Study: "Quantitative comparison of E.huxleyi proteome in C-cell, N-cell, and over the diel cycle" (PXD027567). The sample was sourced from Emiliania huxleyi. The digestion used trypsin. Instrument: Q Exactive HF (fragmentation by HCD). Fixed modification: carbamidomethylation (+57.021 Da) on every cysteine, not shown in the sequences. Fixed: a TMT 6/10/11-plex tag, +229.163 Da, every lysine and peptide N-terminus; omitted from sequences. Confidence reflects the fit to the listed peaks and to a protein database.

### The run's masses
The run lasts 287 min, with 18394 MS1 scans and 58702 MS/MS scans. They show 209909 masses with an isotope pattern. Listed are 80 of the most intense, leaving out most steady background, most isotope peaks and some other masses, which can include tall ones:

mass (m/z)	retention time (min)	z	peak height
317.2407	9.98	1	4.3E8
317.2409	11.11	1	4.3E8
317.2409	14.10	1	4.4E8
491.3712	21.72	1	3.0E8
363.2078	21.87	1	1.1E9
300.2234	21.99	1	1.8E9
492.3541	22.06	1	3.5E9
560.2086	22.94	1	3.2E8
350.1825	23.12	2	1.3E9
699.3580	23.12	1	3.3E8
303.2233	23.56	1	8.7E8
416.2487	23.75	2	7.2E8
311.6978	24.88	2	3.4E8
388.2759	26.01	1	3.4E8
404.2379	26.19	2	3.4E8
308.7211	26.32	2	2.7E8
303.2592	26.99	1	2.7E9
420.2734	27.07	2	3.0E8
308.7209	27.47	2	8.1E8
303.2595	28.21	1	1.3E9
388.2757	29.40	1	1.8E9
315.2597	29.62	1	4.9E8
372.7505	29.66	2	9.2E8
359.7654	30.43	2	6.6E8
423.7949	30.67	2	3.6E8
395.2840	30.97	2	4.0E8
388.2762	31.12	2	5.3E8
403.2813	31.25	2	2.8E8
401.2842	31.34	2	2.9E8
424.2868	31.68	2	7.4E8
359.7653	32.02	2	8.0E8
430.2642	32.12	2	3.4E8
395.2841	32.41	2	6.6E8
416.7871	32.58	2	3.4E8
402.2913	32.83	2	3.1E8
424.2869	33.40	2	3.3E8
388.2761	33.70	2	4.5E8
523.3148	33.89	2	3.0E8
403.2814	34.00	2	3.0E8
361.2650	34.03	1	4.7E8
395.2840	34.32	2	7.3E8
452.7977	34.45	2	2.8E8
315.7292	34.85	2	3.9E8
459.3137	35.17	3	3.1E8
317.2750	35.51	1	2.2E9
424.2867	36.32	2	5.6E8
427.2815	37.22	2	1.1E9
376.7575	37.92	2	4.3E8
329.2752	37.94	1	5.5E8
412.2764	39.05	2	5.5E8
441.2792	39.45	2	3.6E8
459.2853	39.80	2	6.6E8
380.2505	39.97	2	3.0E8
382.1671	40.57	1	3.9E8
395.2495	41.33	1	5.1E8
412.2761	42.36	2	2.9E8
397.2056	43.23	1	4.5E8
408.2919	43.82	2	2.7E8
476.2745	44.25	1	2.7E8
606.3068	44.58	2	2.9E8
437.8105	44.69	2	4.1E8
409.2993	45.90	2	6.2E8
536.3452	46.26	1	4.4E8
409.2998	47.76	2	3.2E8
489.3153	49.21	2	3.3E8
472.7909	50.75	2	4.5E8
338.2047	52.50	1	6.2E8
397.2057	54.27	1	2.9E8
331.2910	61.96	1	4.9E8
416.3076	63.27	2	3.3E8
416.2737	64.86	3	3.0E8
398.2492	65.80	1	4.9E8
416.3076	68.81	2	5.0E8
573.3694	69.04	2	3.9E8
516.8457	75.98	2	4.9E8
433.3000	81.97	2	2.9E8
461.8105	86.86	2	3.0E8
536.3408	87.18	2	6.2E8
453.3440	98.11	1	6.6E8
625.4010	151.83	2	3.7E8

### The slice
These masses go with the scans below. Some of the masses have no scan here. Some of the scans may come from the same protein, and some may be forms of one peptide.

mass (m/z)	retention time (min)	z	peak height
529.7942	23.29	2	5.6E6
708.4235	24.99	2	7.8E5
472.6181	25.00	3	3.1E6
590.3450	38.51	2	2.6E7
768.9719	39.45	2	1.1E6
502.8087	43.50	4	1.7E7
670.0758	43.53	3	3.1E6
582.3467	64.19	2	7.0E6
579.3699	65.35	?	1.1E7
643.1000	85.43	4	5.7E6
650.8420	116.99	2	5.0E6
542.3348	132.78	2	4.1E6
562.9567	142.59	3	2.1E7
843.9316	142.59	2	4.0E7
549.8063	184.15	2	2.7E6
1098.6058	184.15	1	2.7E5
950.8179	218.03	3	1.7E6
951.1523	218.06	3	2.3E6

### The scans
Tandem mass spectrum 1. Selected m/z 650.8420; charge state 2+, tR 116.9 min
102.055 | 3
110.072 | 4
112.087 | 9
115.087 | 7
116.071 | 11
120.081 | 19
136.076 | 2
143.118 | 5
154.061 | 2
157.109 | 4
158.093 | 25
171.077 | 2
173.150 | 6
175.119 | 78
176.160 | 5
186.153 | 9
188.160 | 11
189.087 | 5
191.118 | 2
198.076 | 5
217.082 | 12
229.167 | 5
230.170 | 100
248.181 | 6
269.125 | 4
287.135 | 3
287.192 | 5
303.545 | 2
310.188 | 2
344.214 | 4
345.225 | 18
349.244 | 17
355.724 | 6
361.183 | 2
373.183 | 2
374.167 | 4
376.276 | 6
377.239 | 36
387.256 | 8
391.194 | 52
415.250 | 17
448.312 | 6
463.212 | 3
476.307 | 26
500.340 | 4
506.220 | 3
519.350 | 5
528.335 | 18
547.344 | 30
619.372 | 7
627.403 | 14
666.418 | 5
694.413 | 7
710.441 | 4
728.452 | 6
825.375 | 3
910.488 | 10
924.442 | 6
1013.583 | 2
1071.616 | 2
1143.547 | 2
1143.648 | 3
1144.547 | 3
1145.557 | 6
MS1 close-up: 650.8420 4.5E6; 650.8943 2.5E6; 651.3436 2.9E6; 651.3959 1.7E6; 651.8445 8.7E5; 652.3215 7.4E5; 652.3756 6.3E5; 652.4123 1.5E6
Possible identities:
- FVAFTDSER (secure)
Source protein: Heat shock protein 70 (EMIHUDRAFT_441734, R1DD63)
Peak annotations: {"E immonium": 102.055, "R-NH3 immonium": 112.087, "F immonium": 120.081, "y1-H2O": 157.109, "y1-NH3": 158.093, "y1": 175.119, "internal TD-CO": 189.087, "internal TD": 217.082, "cleaved tag": 230.170, "y2-NH3": 287.135, "a1": 349.244, "y3-H2O": 373.183, "y3-NH3": 374.167, "b1": 377.239, "y3": 391.194, "a2": 448.312, "b2": 476.307, "y4": 506.220, "a3": 519.350, "b3": 547.344, "a4": 666.418, "b4": 694.413, "y7": 825.375, "b6": 910.488, "y8": 924.442}

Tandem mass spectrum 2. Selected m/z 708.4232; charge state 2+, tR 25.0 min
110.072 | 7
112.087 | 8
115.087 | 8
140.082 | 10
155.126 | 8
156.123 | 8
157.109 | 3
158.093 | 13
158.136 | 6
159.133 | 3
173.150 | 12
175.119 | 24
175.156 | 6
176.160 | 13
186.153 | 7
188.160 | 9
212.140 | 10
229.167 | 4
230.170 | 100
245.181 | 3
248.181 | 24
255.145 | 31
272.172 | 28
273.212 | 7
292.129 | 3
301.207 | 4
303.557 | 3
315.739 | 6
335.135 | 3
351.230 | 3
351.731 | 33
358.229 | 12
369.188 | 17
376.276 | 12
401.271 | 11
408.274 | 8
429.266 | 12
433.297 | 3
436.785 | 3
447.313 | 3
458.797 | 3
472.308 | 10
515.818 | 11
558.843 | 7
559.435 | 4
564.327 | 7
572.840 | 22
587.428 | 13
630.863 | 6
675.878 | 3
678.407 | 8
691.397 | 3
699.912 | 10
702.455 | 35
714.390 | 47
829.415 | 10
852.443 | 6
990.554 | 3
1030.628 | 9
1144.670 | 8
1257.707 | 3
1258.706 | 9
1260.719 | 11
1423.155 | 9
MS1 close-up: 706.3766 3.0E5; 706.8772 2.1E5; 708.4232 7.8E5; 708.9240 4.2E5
Possible identities:
- KDITNNPR (secure)
Source protein: a variant or close relative of Heat shock protein 70 (EMIHUDRAFT_441734, R1DD63)
Peak annotations: {"R-NH3 immonium": 112.087, "y1-H2O": 157.109, "y1-NH3": 158.093, "y1": 175.119, "cleaved tag": 230.170, "y2-NH3": 255.145, "y2": 272.172, "y3-NH3": 369.188, "b4^2+": 458.797, "b5^2+": 515.818, "a1": 559.435, "b6-NH3^2+": 564.327, "b6^2+": 572.840, "b1": 587.428, "precursor-NH3^2+": 699.912, "b2": 702.455, "y6": 714.390, "y7": 829.415, "b5": 1030.628, "b6": 1144.670}

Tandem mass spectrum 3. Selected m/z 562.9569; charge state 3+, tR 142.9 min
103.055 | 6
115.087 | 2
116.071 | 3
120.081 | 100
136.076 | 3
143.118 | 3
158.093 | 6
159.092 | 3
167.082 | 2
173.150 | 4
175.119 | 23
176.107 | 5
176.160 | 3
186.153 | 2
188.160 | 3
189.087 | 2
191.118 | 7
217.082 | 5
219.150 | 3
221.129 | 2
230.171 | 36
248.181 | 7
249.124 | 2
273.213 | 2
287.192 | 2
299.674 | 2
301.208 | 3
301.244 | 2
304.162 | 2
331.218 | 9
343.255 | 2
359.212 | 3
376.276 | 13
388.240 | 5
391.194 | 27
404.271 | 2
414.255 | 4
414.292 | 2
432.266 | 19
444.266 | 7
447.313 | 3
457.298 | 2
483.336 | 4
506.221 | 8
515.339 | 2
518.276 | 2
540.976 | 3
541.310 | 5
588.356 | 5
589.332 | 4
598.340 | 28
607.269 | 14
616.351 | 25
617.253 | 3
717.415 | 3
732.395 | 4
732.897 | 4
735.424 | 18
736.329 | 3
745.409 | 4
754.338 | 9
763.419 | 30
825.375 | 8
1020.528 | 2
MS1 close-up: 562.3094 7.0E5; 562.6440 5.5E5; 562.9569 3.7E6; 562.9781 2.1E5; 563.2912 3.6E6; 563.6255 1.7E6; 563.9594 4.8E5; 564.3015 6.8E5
Relative to scan 1, the neutral mass is about 386.18 Da heavier. Recurring here: that scan's y1, y3, y4 and y7. Shifted by that mass: scan 1's b1 to 763.419 (b5 here).
Possible identities:
- TTPSFVAFTDSER (secure)
Source protein: Heat shock protein 70 (EMIHUDRAFT_441734, R1DD63)
Peak annotations: {"F immonium": 120.081, "y1-NH3": 158.093, "y1": 175.119, "internal TD-CO": 189.087, "internal TD": 217.082, "internal FT-CO": 221.129, "cleaved tag": 230.171, "internal FT": 249.124, "y2": 304.162, "b1": 331.218, "y3": 391.194, "a2": 404.271, "b2-H2O": 414.255, "b2": 432.266, "y4": 506.221, "a4": 588.356, "b4-H2O": 598.340, "y5": 607.269, "b4": 616.351, "a5": 735.424, "y6-H2O": 736.329, "b5-H2O": 745.409, "y6": 754.338, "b5": 763.419, "y7": 825.375}

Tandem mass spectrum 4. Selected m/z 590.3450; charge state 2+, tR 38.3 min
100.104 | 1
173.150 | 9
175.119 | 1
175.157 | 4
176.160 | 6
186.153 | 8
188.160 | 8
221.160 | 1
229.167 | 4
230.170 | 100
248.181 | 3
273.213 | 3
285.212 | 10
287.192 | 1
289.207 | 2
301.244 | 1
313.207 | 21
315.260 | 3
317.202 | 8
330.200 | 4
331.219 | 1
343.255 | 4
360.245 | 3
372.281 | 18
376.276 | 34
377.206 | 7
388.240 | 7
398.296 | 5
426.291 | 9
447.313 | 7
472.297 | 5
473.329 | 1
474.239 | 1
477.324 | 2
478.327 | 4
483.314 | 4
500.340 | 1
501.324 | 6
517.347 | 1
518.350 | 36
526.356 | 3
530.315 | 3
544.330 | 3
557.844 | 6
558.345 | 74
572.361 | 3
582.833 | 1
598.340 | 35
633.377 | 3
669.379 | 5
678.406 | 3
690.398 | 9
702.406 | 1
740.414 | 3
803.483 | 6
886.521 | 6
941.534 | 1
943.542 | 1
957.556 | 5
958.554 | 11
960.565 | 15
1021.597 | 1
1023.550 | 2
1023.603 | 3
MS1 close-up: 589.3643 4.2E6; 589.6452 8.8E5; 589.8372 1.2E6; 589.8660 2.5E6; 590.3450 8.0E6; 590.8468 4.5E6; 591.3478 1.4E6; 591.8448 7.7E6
Possible identities:
- M[+15.9949]IGDAAK (secure)
Source protein: Heat shock protein 70 (EMIHUDRAFT_441734, R1DD63)
Peak annotations: {"cleaved tag": 230.170, "y1": 376.276, "b1": 377.206, "b2-CH4SO": 426.291, "y2": 447.313, "b3-CH4SO": 483.314, "y3-H2O": 500.340, "y3-NH3": 501.324, "y3": 518.350, "precursor-CH4SO^2+": 558.345, "b4-CH4SO": 598.340, "y4": 633.377, "b5-CH4SO": 669.379, "y5": 690.398, "b6-CH4SO": 740.414, "y6": 803.483}

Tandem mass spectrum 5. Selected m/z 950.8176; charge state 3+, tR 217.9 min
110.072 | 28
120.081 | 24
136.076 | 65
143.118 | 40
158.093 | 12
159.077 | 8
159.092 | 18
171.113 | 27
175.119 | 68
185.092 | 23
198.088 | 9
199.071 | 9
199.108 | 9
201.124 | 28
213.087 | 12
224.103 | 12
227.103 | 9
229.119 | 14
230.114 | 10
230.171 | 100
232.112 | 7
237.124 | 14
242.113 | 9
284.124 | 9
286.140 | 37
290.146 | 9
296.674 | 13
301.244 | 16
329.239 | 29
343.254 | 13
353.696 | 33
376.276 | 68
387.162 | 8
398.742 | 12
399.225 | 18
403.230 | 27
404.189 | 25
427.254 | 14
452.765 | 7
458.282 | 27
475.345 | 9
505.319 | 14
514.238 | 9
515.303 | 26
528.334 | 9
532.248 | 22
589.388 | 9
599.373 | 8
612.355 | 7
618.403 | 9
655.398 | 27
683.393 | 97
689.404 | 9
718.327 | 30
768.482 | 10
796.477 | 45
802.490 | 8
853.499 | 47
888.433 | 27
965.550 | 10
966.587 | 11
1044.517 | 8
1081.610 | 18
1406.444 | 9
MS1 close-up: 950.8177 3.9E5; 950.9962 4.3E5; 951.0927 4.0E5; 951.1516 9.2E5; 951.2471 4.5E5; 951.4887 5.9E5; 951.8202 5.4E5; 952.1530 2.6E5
Possible identities:
- VEGPAIGIDLGTTYSCVGIWQNDR (secure)
Source protein: Heat shock protein 70 (EMIHUDRAFT_441734, R1DD63)
Peak annotations: {"Y immonium": 136.076, "internal IG-CO": 143.118, "y1-NH3": 158.093, "internal GT": 159.077, "W immonium": 159.092, "internal IG": 171.113, "y1": 175.119, "internal ID-CO": 201.124, "internal ID": 229.119, "cleaved tag": 230.171, "internal EGP": 284.124, "internal GID": 286.140, "y2": 290.146, "a1": 301.244, "b1": 329.239, "y3-NH3": 387.162, "internal IGID": 399.225, "y3": 404.189, "b2": 458.282, "y4-H2O": 514.238, "b3": 515.303, "y4": 532.248, "b4": 612.355, "a5": 655.398, "b5": 683.393, "y5": 718.327, "a6": 768.482, "b6": 796.477, "b7": 853.499, "y7": 888.433, "b8": 966.587, "b9": 1081.610}

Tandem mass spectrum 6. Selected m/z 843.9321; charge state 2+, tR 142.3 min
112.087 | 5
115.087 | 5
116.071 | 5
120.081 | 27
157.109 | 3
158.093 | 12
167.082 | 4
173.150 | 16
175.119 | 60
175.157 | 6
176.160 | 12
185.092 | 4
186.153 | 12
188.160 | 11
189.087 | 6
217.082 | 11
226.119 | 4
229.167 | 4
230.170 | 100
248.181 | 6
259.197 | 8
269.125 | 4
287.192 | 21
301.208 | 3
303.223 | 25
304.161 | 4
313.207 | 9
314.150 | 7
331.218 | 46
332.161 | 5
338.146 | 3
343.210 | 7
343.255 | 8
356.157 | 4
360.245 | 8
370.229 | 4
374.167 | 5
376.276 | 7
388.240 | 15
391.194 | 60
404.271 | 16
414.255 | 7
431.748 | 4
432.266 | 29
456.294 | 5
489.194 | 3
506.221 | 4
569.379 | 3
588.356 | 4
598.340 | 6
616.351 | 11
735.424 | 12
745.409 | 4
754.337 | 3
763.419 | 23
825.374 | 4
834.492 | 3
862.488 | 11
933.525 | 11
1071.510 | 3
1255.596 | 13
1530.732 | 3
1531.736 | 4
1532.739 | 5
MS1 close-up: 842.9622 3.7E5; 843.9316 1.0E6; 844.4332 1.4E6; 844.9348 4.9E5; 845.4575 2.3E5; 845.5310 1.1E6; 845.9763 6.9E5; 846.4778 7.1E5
The same neutral mass as scan 3, in a different charge state. Recurring here: that scan's b4, b5, y1, y2, y3, y4, y6 and y7.
Possible identities:
- TTPSFVAFTDSER (secure)
Source protein: Heat shock protein 70 (EMIHUDRAFT_441734, R1DD63)
Peak annotations: {"R-NH3 immonium": 112.087, "F immonium": 120.081, "y1-H2O": 157.109, "y1-NH3": 158.093, "internal PS-H2O": 167.082, "y1": 175.119, "internal PS": 185.092, "internal TD-CO": 189.087, "internal TD": 217.082, "cleaved tag": 230.170, "a1": 303.223, "y2": 304.161, "internal PSF-H2O": 314.150, "b1": 331.218, "internal PSF": 332.161, "y3-NH3": 374.167, "y3": 391.194, "a2": 404.271, "b2-H2O": 414.255, "b2": 432.266, "y4-NH3": 489.194, "y4": 506.221, "a4": 588.356, "b4-H2O": 598.340, "b4": 616.351, "a5": 735.424, "b5-H2O": 745.409, "y6": 754.337, "b5": 763.419, "y7": 825.374, "a6": 834.492, "b6": 862.488, "b7": 933.525, "y9": 1071.510, "y11": 1255.596}

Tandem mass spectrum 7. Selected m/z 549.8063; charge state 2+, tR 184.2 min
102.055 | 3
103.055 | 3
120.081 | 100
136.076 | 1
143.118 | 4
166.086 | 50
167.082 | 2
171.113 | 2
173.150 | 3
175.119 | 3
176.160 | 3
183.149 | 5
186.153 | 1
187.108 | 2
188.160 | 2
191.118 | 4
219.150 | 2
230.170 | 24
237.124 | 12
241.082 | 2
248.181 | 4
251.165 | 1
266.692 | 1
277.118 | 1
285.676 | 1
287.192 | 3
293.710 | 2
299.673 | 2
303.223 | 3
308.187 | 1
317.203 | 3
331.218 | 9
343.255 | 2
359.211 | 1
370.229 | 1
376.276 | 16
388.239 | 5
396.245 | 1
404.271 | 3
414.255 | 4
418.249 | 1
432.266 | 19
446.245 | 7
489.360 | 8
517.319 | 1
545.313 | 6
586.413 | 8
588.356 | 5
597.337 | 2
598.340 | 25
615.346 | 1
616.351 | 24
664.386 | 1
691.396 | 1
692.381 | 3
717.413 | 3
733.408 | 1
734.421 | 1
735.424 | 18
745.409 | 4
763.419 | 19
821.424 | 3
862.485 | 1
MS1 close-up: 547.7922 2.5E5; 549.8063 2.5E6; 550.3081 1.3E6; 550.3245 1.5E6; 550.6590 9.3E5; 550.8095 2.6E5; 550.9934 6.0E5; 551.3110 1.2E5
Relative to scan 3, this peptide measures about 588.25 Da lighter. Recurring here: scan 3's b1, b2, b4 and b5. Moved by the same mass: scan 3's y6 to 166.086 (y1 here), y7 to 237.124 (y2 here).
Possible identities:
- TTPSFVAF (secure)
Source protein: Heat shock protein 70 (EMIHUDRAFT_441734, R1DD63)
Peak annotations: {"F immonium": 120.081, "internal VA-CO": 143.118, "y1": 166.086, "internal VA": 171.113, "cleaved tag": 230.170, "y2": 237.124, "a1": 303.223, "b1": 331.218, "a2": 404.271, "b2-H2O": 414.255, "b2": 432.266, "a4": 588.356, "b4-H2O": 598.340, "b4": 616.351, "a5": 735.424, "b5-H2O": 745.409, "b5": 763.419, "b6": 862.485}

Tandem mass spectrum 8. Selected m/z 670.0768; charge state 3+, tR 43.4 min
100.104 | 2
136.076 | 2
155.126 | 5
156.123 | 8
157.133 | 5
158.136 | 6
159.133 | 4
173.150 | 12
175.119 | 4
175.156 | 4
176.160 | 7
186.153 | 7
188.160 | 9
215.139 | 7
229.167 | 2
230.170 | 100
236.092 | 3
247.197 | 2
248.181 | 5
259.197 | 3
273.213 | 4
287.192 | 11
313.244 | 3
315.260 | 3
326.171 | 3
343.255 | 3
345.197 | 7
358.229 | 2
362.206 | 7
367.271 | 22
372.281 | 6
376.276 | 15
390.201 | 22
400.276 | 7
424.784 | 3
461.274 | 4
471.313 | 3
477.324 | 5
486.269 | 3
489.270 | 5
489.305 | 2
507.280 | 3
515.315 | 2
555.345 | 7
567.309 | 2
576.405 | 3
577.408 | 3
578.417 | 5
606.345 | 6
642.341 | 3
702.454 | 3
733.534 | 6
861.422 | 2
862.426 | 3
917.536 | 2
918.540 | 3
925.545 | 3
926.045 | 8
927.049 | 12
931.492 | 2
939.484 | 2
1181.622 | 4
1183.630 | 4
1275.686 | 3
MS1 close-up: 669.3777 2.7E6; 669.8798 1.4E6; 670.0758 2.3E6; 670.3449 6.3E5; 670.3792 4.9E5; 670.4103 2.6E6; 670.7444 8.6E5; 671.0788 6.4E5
Possible identities:
- DKISEEDKK (probable)
Source protein: a variant or close relative of Heat shock protein 70 (EMIHUDRAFT_441734, R1DD63)
Peak annotations: {"cleaved tag": 230.170, "b1": 345.197, "y2^2+": 367.271, "y1": 376.276, "y3^2+": 424.784, "y4^2+": 489.305, "y8^3+": 555.345, "b2": 702.454, "y2": 733.534, "b7": 1275.686}

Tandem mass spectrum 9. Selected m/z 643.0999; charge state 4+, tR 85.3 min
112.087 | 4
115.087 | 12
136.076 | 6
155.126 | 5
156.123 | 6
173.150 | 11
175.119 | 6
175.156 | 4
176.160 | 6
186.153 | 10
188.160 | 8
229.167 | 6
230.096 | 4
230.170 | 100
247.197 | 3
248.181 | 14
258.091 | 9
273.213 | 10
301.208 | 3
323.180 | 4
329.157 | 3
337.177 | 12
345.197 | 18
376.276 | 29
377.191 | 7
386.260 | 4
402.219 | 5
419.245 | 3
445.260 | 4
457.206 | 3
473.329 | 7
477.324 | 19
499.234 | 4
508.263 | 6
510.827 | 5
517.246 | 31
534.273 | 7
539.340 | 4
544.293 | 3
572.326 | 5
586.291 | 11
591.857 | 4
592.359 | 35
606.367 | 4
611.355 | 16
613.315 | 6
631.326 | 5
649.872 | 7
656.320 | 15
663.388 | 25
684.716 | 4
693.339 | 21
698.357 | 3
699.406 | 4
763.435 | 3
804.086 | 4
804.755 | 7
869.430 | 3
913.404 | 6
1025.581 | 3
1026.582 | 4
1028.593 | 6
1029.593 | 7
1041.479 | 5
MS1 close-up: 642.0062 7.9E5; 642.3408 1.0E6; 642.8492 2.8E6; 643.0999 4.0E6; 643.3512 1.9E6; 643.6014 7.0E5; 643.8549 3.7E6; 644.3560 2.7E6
Possible identities:
- DGDRPCIQVDYKGETK with an M+1 precursor (secure)
Source protein: a variant or close relative of Heat shock protein 70 (EMIHUDRAFT_441734, R1DD63)
Peak annotations: {"R-NH3 immonium": 112.087, "Y immonium": 136.076, "internal PC-CO": 230.096, "cleaved tag": 230.170, "internal PC": 258.091, "internal GDR": 329.157, "b4^2+": 337.177, "b1": 345.197, "y1": 376.276, "b5-NH3^2+": 377.191, "b2": 402.219, "b6-NH3^2+": 457.206, "y2": 477.324, "b3-H2O": 499.234, "y5^2+": 510.827, "b3": 517.246, "b8^2+": 586.291, "y6^2+": 592.359, "y3": 606.367, "y7^2+": 649.872, "b4-NH3": 656.320, "y4": 663.388, "y13^3+": 684.716, "b10^2+": 693.339, "y8^2+": 699.406, "y9^2+": 763.435, "b6-NH3": 913.404}

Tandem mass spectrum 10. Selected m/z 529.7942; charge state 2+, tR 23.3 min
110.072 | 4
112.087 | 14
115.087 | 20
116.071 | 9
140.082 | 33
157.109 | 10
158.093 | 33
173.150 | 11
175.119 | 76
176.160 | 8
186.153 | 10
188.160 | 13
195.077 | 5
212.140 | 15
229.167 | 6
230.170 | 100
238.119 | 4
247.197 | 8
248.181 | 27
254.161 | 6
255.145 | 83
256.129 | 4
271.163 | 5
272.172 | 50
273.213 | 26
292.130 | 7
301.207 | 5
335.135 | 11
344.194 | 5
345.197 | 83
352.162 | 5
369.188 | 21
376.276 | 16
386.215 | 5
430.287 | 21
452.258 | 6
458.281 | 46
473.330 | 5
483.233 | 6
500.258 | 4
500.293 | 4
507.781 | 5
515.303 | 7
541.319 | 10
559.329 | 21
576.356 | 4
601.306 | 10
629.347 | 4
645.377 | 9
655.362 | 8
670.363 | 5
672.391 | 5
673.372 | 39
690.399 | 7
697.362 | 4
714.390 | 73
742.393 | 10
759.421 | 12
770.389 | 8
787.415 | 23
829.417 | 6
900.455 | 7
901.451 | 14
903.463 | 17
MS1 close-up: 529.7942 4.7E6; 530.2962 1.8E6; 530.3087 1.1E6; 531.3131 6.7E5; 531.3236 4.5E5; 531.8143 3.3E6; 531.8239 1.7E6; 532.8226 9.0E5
Relative to scan 2, the neutral mass is about 357.26 Da lighter. Shared peaks include scan 2's y1, y2 and y6. Shifted by that mass: scan 2's b2 to 345.197 (b1 here), b5 to 673.372 (b4 here), b6 to 787.415 (b5 here).
Possible identities:
- DITNNPR (secure)
Source protein: a variant or close relative of Heat shock protein 70 (EMIHUDRAFT_441734, R1DD63)
Peak annotations: {"R-NH3 immonium": 112.087, "y1-H2O": 157.109, "y1-NH3": 158.093, "y1": 175.119, "cleaved tag": 230.170, "y2-H2O": 254.161, "y2-NH3": 255.145, "y2": 272.172, "b1": 345.197, "y3-NH3": 369.188, "y3": 386.215, "a2": 430.287, "b2": 458.281, "y4-NH3": 483.233, "y4": 500.258, "b3-H2O": 541.319, "b3": 559.329, "y5": 601.306, "a4": 645.377, "b4-H2O": 655.362, "b4": 673.372, "y6-NH3": 697.362, "y6": 714.390, "a5": 759.421, "b5-NH3": 770.389, "b5": 787.415}

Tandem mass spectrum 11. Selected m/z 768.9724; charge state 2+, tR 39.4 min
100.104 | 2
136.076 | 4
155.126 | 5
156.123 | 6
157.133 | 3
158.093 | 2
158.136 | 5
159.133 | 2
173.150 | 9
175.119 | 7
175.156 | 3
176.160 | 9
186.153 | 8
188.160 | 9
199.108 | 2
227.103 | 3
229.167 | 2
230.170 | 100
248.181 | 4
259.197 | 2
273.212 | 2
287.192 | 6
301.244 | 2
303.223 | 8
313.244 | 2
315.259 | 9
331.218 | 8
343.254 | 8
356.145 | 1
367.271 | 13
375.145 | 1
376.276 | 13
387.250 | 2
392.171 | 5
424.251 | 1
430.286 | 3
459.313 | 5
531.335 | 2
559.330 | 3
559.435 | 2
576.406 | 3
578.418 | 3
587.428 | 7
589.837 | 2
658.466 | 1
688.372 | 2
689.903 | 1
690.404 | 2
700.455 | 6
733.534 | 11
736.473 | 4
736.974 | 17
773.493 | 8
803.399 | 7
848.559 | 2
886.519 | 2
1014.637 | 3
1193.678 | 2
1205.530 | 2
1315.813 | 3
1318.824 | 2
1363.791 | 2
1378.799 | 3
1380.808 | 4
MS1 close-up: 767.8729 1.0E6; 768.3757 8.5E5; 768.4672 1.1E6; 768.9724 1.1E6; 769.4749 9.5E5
Possible identities:
- ISEEDKK with an M+1 precursor (secure)
Source protein: a variant or close relative of Heat shock protein 70 (EMIHUDRAFT_441734, R1DD63)
Peak annotations: {"cleaved tag": 230.170, "a1": 315.259, "b1": 343.254, "y1": 376.276, "b2": 430.286, "a3": 531.335, "b3": 559.330, "b4": 688.372, "y2": 733.534, "b5": 803.399, "y3": 848.559, "y6": 1193.678}

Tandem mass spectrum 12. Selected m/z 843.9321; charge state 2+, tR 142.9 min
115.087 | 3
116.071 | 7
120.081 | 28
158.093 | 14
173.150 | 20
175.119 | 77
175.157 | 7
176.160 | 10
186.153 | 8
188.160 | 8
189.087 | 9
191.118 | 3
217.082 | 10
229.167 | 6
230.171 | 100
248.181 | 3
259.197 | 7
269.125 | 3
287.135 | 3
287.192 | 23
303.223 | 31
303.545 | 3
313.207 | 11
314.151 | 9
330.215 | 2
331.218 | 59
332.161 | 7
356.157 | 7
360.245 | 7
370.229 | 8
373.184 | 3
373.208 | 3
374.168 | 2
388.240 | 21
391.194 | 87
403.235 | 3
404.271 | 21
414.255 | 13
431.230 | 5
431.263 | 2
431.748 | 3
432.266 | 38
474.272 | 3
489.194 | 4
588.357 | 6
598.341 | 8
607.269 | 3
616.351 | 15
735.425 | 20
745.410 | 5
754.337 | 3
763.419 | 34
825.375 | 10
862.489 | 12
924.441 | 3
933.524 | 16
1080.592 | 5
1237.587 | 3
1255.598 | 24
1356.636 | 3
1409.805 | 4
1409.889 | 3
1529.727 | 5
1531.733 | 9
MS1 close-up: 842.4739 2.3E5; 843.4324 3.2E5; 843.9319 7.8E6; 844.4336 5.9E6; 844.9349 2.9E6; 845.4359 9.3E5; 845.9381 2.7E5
Same precursor as scan 6. Recurring here: scan 6's b5, b6, b7, y1, y3, y6, y7 and y11.
Possible identities:
- TTPSFVAFTDSER (secure)
Source protein: Heat shock protein 70 (EMIHUDRAFT_441734, R1DD63)
Peak annotations: {"F immonium": 120.081, "y1-NH3": 158.093, "y1": 175.119, "internal TD-CO": 189.087, "internal TD": 217.082, "cleaved tag": 230.171, "y2-NH3": 287.135, "a1": 303.223, "internal PSF-H2O": 314.151, "b1": 331.218, "internal PSF": 332.161, "y3-H2O": 373.184, "y3-NH3": 374.168, "y3": 391.194, "a2": 404.271, "b2-H2O": 414.255, "internal PSFV": 431.230, "b2": 432.266, "y4-NH3": 489.194, "a4": 588.357, "b4-H2O": 598.341, "y5": 607.269, "b4": 616.351, "a5": 735.425, "b5-H2O": 745.410, "y6": 754.337, "b5": 763.419, "y7": 825.375, "b6": 862.489, "y8": 924.441, "b7": 933.524, "b8": 1080.592, "y11-H2O": 1237.587, "y11": 1255.598, "y12": 1356.636}

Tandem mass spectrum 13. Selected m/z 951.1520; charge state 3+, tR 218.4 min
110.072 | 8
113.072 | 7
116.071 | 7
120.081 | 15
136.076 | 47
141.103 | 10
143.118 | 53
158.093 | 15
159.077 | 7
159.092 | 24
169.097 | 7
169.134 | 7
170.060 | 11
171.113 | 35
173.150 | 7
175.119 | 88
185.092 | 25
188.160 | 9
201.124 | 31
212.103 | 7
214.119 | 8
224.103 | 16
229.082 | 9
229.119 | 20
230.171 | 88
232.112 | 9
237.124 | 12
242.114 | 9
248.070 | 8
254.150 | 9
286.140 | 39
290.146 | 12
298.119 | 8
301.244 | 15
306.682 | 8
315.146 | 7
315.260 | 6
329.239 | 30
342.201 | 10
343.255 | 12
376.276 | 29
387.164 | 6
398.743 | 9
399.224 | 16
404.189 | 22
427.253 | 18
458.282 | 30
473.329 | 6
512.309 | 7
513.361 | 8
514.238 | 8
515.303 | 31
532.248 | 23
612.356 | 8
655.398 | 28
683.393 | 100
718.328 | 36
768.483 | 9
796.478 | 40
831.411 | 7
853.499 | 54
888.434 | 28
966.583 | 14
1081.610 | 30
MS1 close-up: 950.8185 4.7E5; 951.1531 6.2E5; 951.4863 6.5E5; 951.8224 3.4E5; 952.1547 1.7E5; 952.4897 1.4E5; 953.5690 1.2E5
Possible identities:
- VEGPAIGIDLGTTYSCVGIWQNDR with an M+1 precursor (secure)
Source protein: Heat shock protein 70 (EMIHUDRAFT_441734, R1DD63)
Peak annotations: {"Y immonium": 136.076, "internal PA-CO": 141.103, "internal IG-CO": 143.118, "y1-NH3": 158.093, "internal GT": 159.077, "W immonium": 159.092, "internal PA": 169.097, "internal IG": 171.113, "y1": 175.119, "internal ID-CO": 201.124, "internal ID": 229.119, "cleaved tag": 230.171, "internal SC": 248.070, "internal GID": 286.140, "y2": 290.146, "a1": 301.244, "internal WQ": 315.146, "b1": 329.239, "internal IDL": 342.201, "y3-NH3": 387.164, "internal IGID": 399.224, "y3": 404.189, "b2": 458.282, "y4-H2O": 514.238, "b3": 515.303, "y4": 532.248, "b4": 612.356, "a5": 655.398, "b5": 683.393, "y5": 718.328, "a6": 768.483, "b6": 796.478, "y6": 831.411, "b7": 853.499, "y7": 888.434, "b8": 966.583, "b9": 1081.610}

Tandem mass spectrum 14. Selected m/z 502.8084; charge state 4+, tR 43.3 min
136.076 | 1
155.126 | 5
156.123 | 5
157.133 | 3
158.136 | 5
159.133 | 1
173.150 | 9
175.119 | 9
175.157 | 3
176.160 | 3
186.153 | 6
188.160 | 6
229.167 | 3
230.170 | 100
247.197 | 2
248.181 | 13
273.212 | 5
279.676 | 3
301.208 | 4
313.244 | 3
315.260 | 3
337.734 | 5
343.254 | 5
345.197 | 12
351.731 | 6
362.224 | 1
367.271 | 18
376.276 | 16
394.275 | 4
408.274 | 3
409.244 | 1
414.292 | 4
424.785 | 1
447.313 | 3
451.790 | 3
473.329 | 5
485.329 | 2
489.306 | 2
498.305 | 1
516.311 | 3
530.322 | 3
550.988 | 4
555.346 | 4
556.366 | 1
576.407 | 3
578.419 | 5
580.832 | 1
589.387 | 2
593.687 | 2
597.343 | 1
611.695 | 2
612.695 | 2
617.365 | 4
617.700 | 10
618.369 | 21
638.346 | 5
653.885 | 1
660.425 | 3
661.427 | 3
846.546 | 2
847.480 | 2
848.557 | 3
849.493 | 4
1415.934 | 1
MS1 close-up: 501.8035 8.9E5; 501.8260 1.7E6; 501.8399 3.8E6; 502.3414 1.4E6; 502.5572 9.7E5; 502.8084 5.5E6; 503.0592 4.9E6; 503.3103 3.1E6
The same neutral mass as scan 8, at another charge and at about the same time. The peaks in common include that scan's b1, y1, y2^2+, y3^2+, y4^2+ and y8^3+.
Possible identities:
- DKISEEDKK (secure)
Source protein: a variant or close relative of Heat shock protein 70 (EMIHUDRAFT_441734, R1DD63)
Peak annotations: {"cleaved tag": 230.170, "b1": 345.197, "b2^2+": 351.731, "y2^2+": 367.271, "y1": 376.276, "b3^2+": 408.274, "y3^2+": 424.785, "b4^2+": 451.790, "y4^2+": 489.306, "precursor-H2O^4+": 498.305, "b5^2+": 516.311, "y8^3+": 555.346, "b6^2+": 580.832, "y6^2+": 597.343, "b7^2+": 638.346, "y7^2+": 653.885, "y3": 848.557}

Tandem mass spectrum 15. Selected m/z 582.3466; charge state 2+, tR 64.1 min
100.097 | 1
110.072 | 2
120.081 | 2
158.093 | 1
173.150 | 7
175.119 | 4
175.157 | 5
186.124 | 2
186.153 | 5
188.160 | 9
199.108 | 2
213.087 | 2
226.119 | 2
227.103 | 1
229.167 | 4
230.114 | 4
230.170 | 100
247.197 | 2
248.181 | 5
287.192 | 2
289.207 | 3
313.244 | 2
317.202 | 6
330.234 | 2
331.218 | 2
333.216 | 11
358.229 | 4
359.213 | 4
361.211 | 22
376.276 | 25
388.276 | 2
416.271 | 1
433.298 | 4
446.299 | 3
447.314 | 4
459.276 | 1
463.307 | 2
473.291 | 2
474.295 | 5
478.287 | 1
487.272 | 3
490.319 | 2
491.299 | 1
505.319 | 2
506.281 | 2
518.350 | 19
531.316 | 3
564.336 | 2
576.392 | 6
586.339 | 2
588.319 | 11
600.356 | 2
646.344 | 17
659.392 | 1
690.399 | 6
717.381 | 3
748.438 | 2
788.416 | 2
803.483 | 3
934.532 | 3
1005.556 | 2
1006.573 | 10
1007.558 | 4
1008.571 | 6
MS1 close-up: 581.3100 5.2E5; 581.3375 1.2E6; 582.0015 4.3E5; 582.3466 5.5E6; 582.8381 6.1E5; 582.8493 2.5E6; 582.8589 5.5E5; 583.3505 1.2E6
Against scan 4, the neutral mass is about 16.00 Da lighter. Shared peaks include scan 4's y1, y2, y3, y5 and y6. Moved by the same mass: scan 4's b1 to 361.211.
Possible identities:
- MIGDAAK (secure)
Source protein: Heat shock protein 70 (EMIHUDRAFT_441734, R1DD63)
Peak annotations: {"cleaved tag": 230.170, "a1": 333.216, "b1": 361.211, "y1": 376.276, "a2": 446.299, "y2": 447.314, "b2": 474.295, "y3": 518.350, "b3": 531.316, "b4": 646.344, "y5": 690.399, "b5": 717.381, "b6": 788.416, "y6": 803.483}

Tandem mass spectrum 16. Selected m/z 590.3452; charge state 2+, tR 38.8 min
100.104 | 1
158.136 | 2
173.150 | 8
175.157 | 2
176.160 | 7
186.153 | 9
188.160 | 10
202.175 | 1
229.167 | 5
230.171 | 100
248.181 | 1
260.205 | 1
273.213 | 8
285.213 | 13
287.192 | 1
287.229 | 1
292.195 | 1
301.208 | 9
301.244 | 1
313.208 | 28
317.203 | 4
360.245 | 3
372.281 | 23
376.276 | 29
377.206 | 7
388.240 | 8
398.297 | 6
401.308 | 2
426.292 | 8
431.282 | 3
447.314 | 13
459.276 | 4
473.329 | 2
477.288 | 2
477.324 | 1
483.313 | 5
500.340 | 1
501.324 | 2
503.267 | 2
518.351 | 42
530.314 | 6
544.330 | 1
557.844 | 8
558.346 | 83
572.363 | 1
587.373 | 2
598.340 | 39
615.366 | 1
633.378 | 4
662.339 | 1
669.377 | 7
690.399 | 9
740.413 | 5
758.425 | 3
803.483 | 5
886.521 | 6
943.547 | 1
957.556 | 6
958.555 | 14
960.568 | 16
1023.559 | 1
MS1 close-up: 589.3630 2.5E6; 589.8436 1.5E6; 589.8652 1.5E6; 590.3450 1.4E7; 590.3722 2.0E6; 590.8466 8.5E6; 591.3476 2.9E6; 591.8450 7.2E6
The same precursor as scan 4. The peaks in common include scan 4's b1, y1, y2, y3, y4, y5 and y6.
Possible identities:
- M[+15.9949]IGDAAK (secure)
Source protein: Heat shock protein 70 (EMIHUDRAFT_441734, R1DD63)
Peak annotations: {"cleaved tag": 230.171, "y1": 376.276, "b1": 377.206, "b2-CH4SO": 426.292, "y2": 447.314, "b3-CH4SO": 483.313, "y3-H2O": 500.340, "y3-NH3": 501.324, "y3": 518.351, "precursor-CH4SO^2+": 558.346, "b4-CH4SO": 598.340, "y4-H2O": 615.366, "y4": 633.378, "b4": 662.339, "b5-CH4SO": 669.377, "y5": 690.399, "b6-CH4SO": 740.413, "y6": 803.483}

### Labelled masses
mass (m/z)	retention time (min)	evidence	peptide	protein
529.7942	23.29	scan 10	DITNNPR	a variant or close relative of Heat shock protein 70 (R1DD63)
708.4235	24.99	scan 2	KDITNNPR	a variant or close relative of Heat shock protein 70 (R1DD63)
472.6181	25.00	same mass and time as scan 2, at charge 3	KDITNNPR	a variant or close relative of Heat shock protein 70 (R1DD63)
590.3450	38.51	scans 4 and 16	M[+15.9949]IGDAAK	Heat shock protein 70 (R1DD63)
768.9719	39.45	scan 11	ISEEDKK with an M+1 precursor	a variant or close relative of Heat shock protein 70 (R1DD63)
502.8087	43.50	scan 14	DKISEEDKK	a variant or close relative of Heat shock protein 70 (R1DD63)
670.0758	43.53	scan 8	DKISEEDKK	a variant or close relative of Heat shock protein 70 (R1DD63)
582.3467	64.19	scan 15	MIGDAAK	Heat shock protein 70 (R1DD63)
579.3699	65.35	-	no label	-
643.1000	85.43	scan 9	DGDRPCIQVDYKGETK with an M+1 precursor	a variant or close relative of Heat shock protein 70 (R1DD63)
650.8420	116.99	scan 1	FVAFTDSER	Heat shock protein 70 (R1DD63)
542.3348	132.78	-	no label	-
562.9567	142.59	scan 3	TTPSFVAFTDSER	Heat shock protein 70 (R1DD63)
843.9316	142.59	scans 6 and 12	TTPSFVAFTDSER	Heat shock protein 70 (R1DD63)
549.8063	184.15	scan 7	TTPSFVAF	Heat shock protein 70 (R1DD63)
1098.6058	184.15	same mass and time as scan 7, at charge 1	TTPSFVAF	Heat shock protein 70 (R1DD63)
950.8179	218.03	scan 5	VEGPAIGIDLGTTYSCVGIWQNDR	Heat shock protein 70 (R1DD63)
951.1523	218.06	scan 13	VEGPAIGIDLGTTYSCVGIWQNDR with an M+1 precursor	Heat shock protein 70 (R1DD63)

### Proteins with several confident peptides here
- Scans 1, 2, 3, 4, 5, 6, 7, 8, 9, 10, 11, 12, 13, 14, 15 and 16: 10 peptides of Heat shock protein 70 (EMIHUDRAFT_441734, R1DD63) or of its close relatives.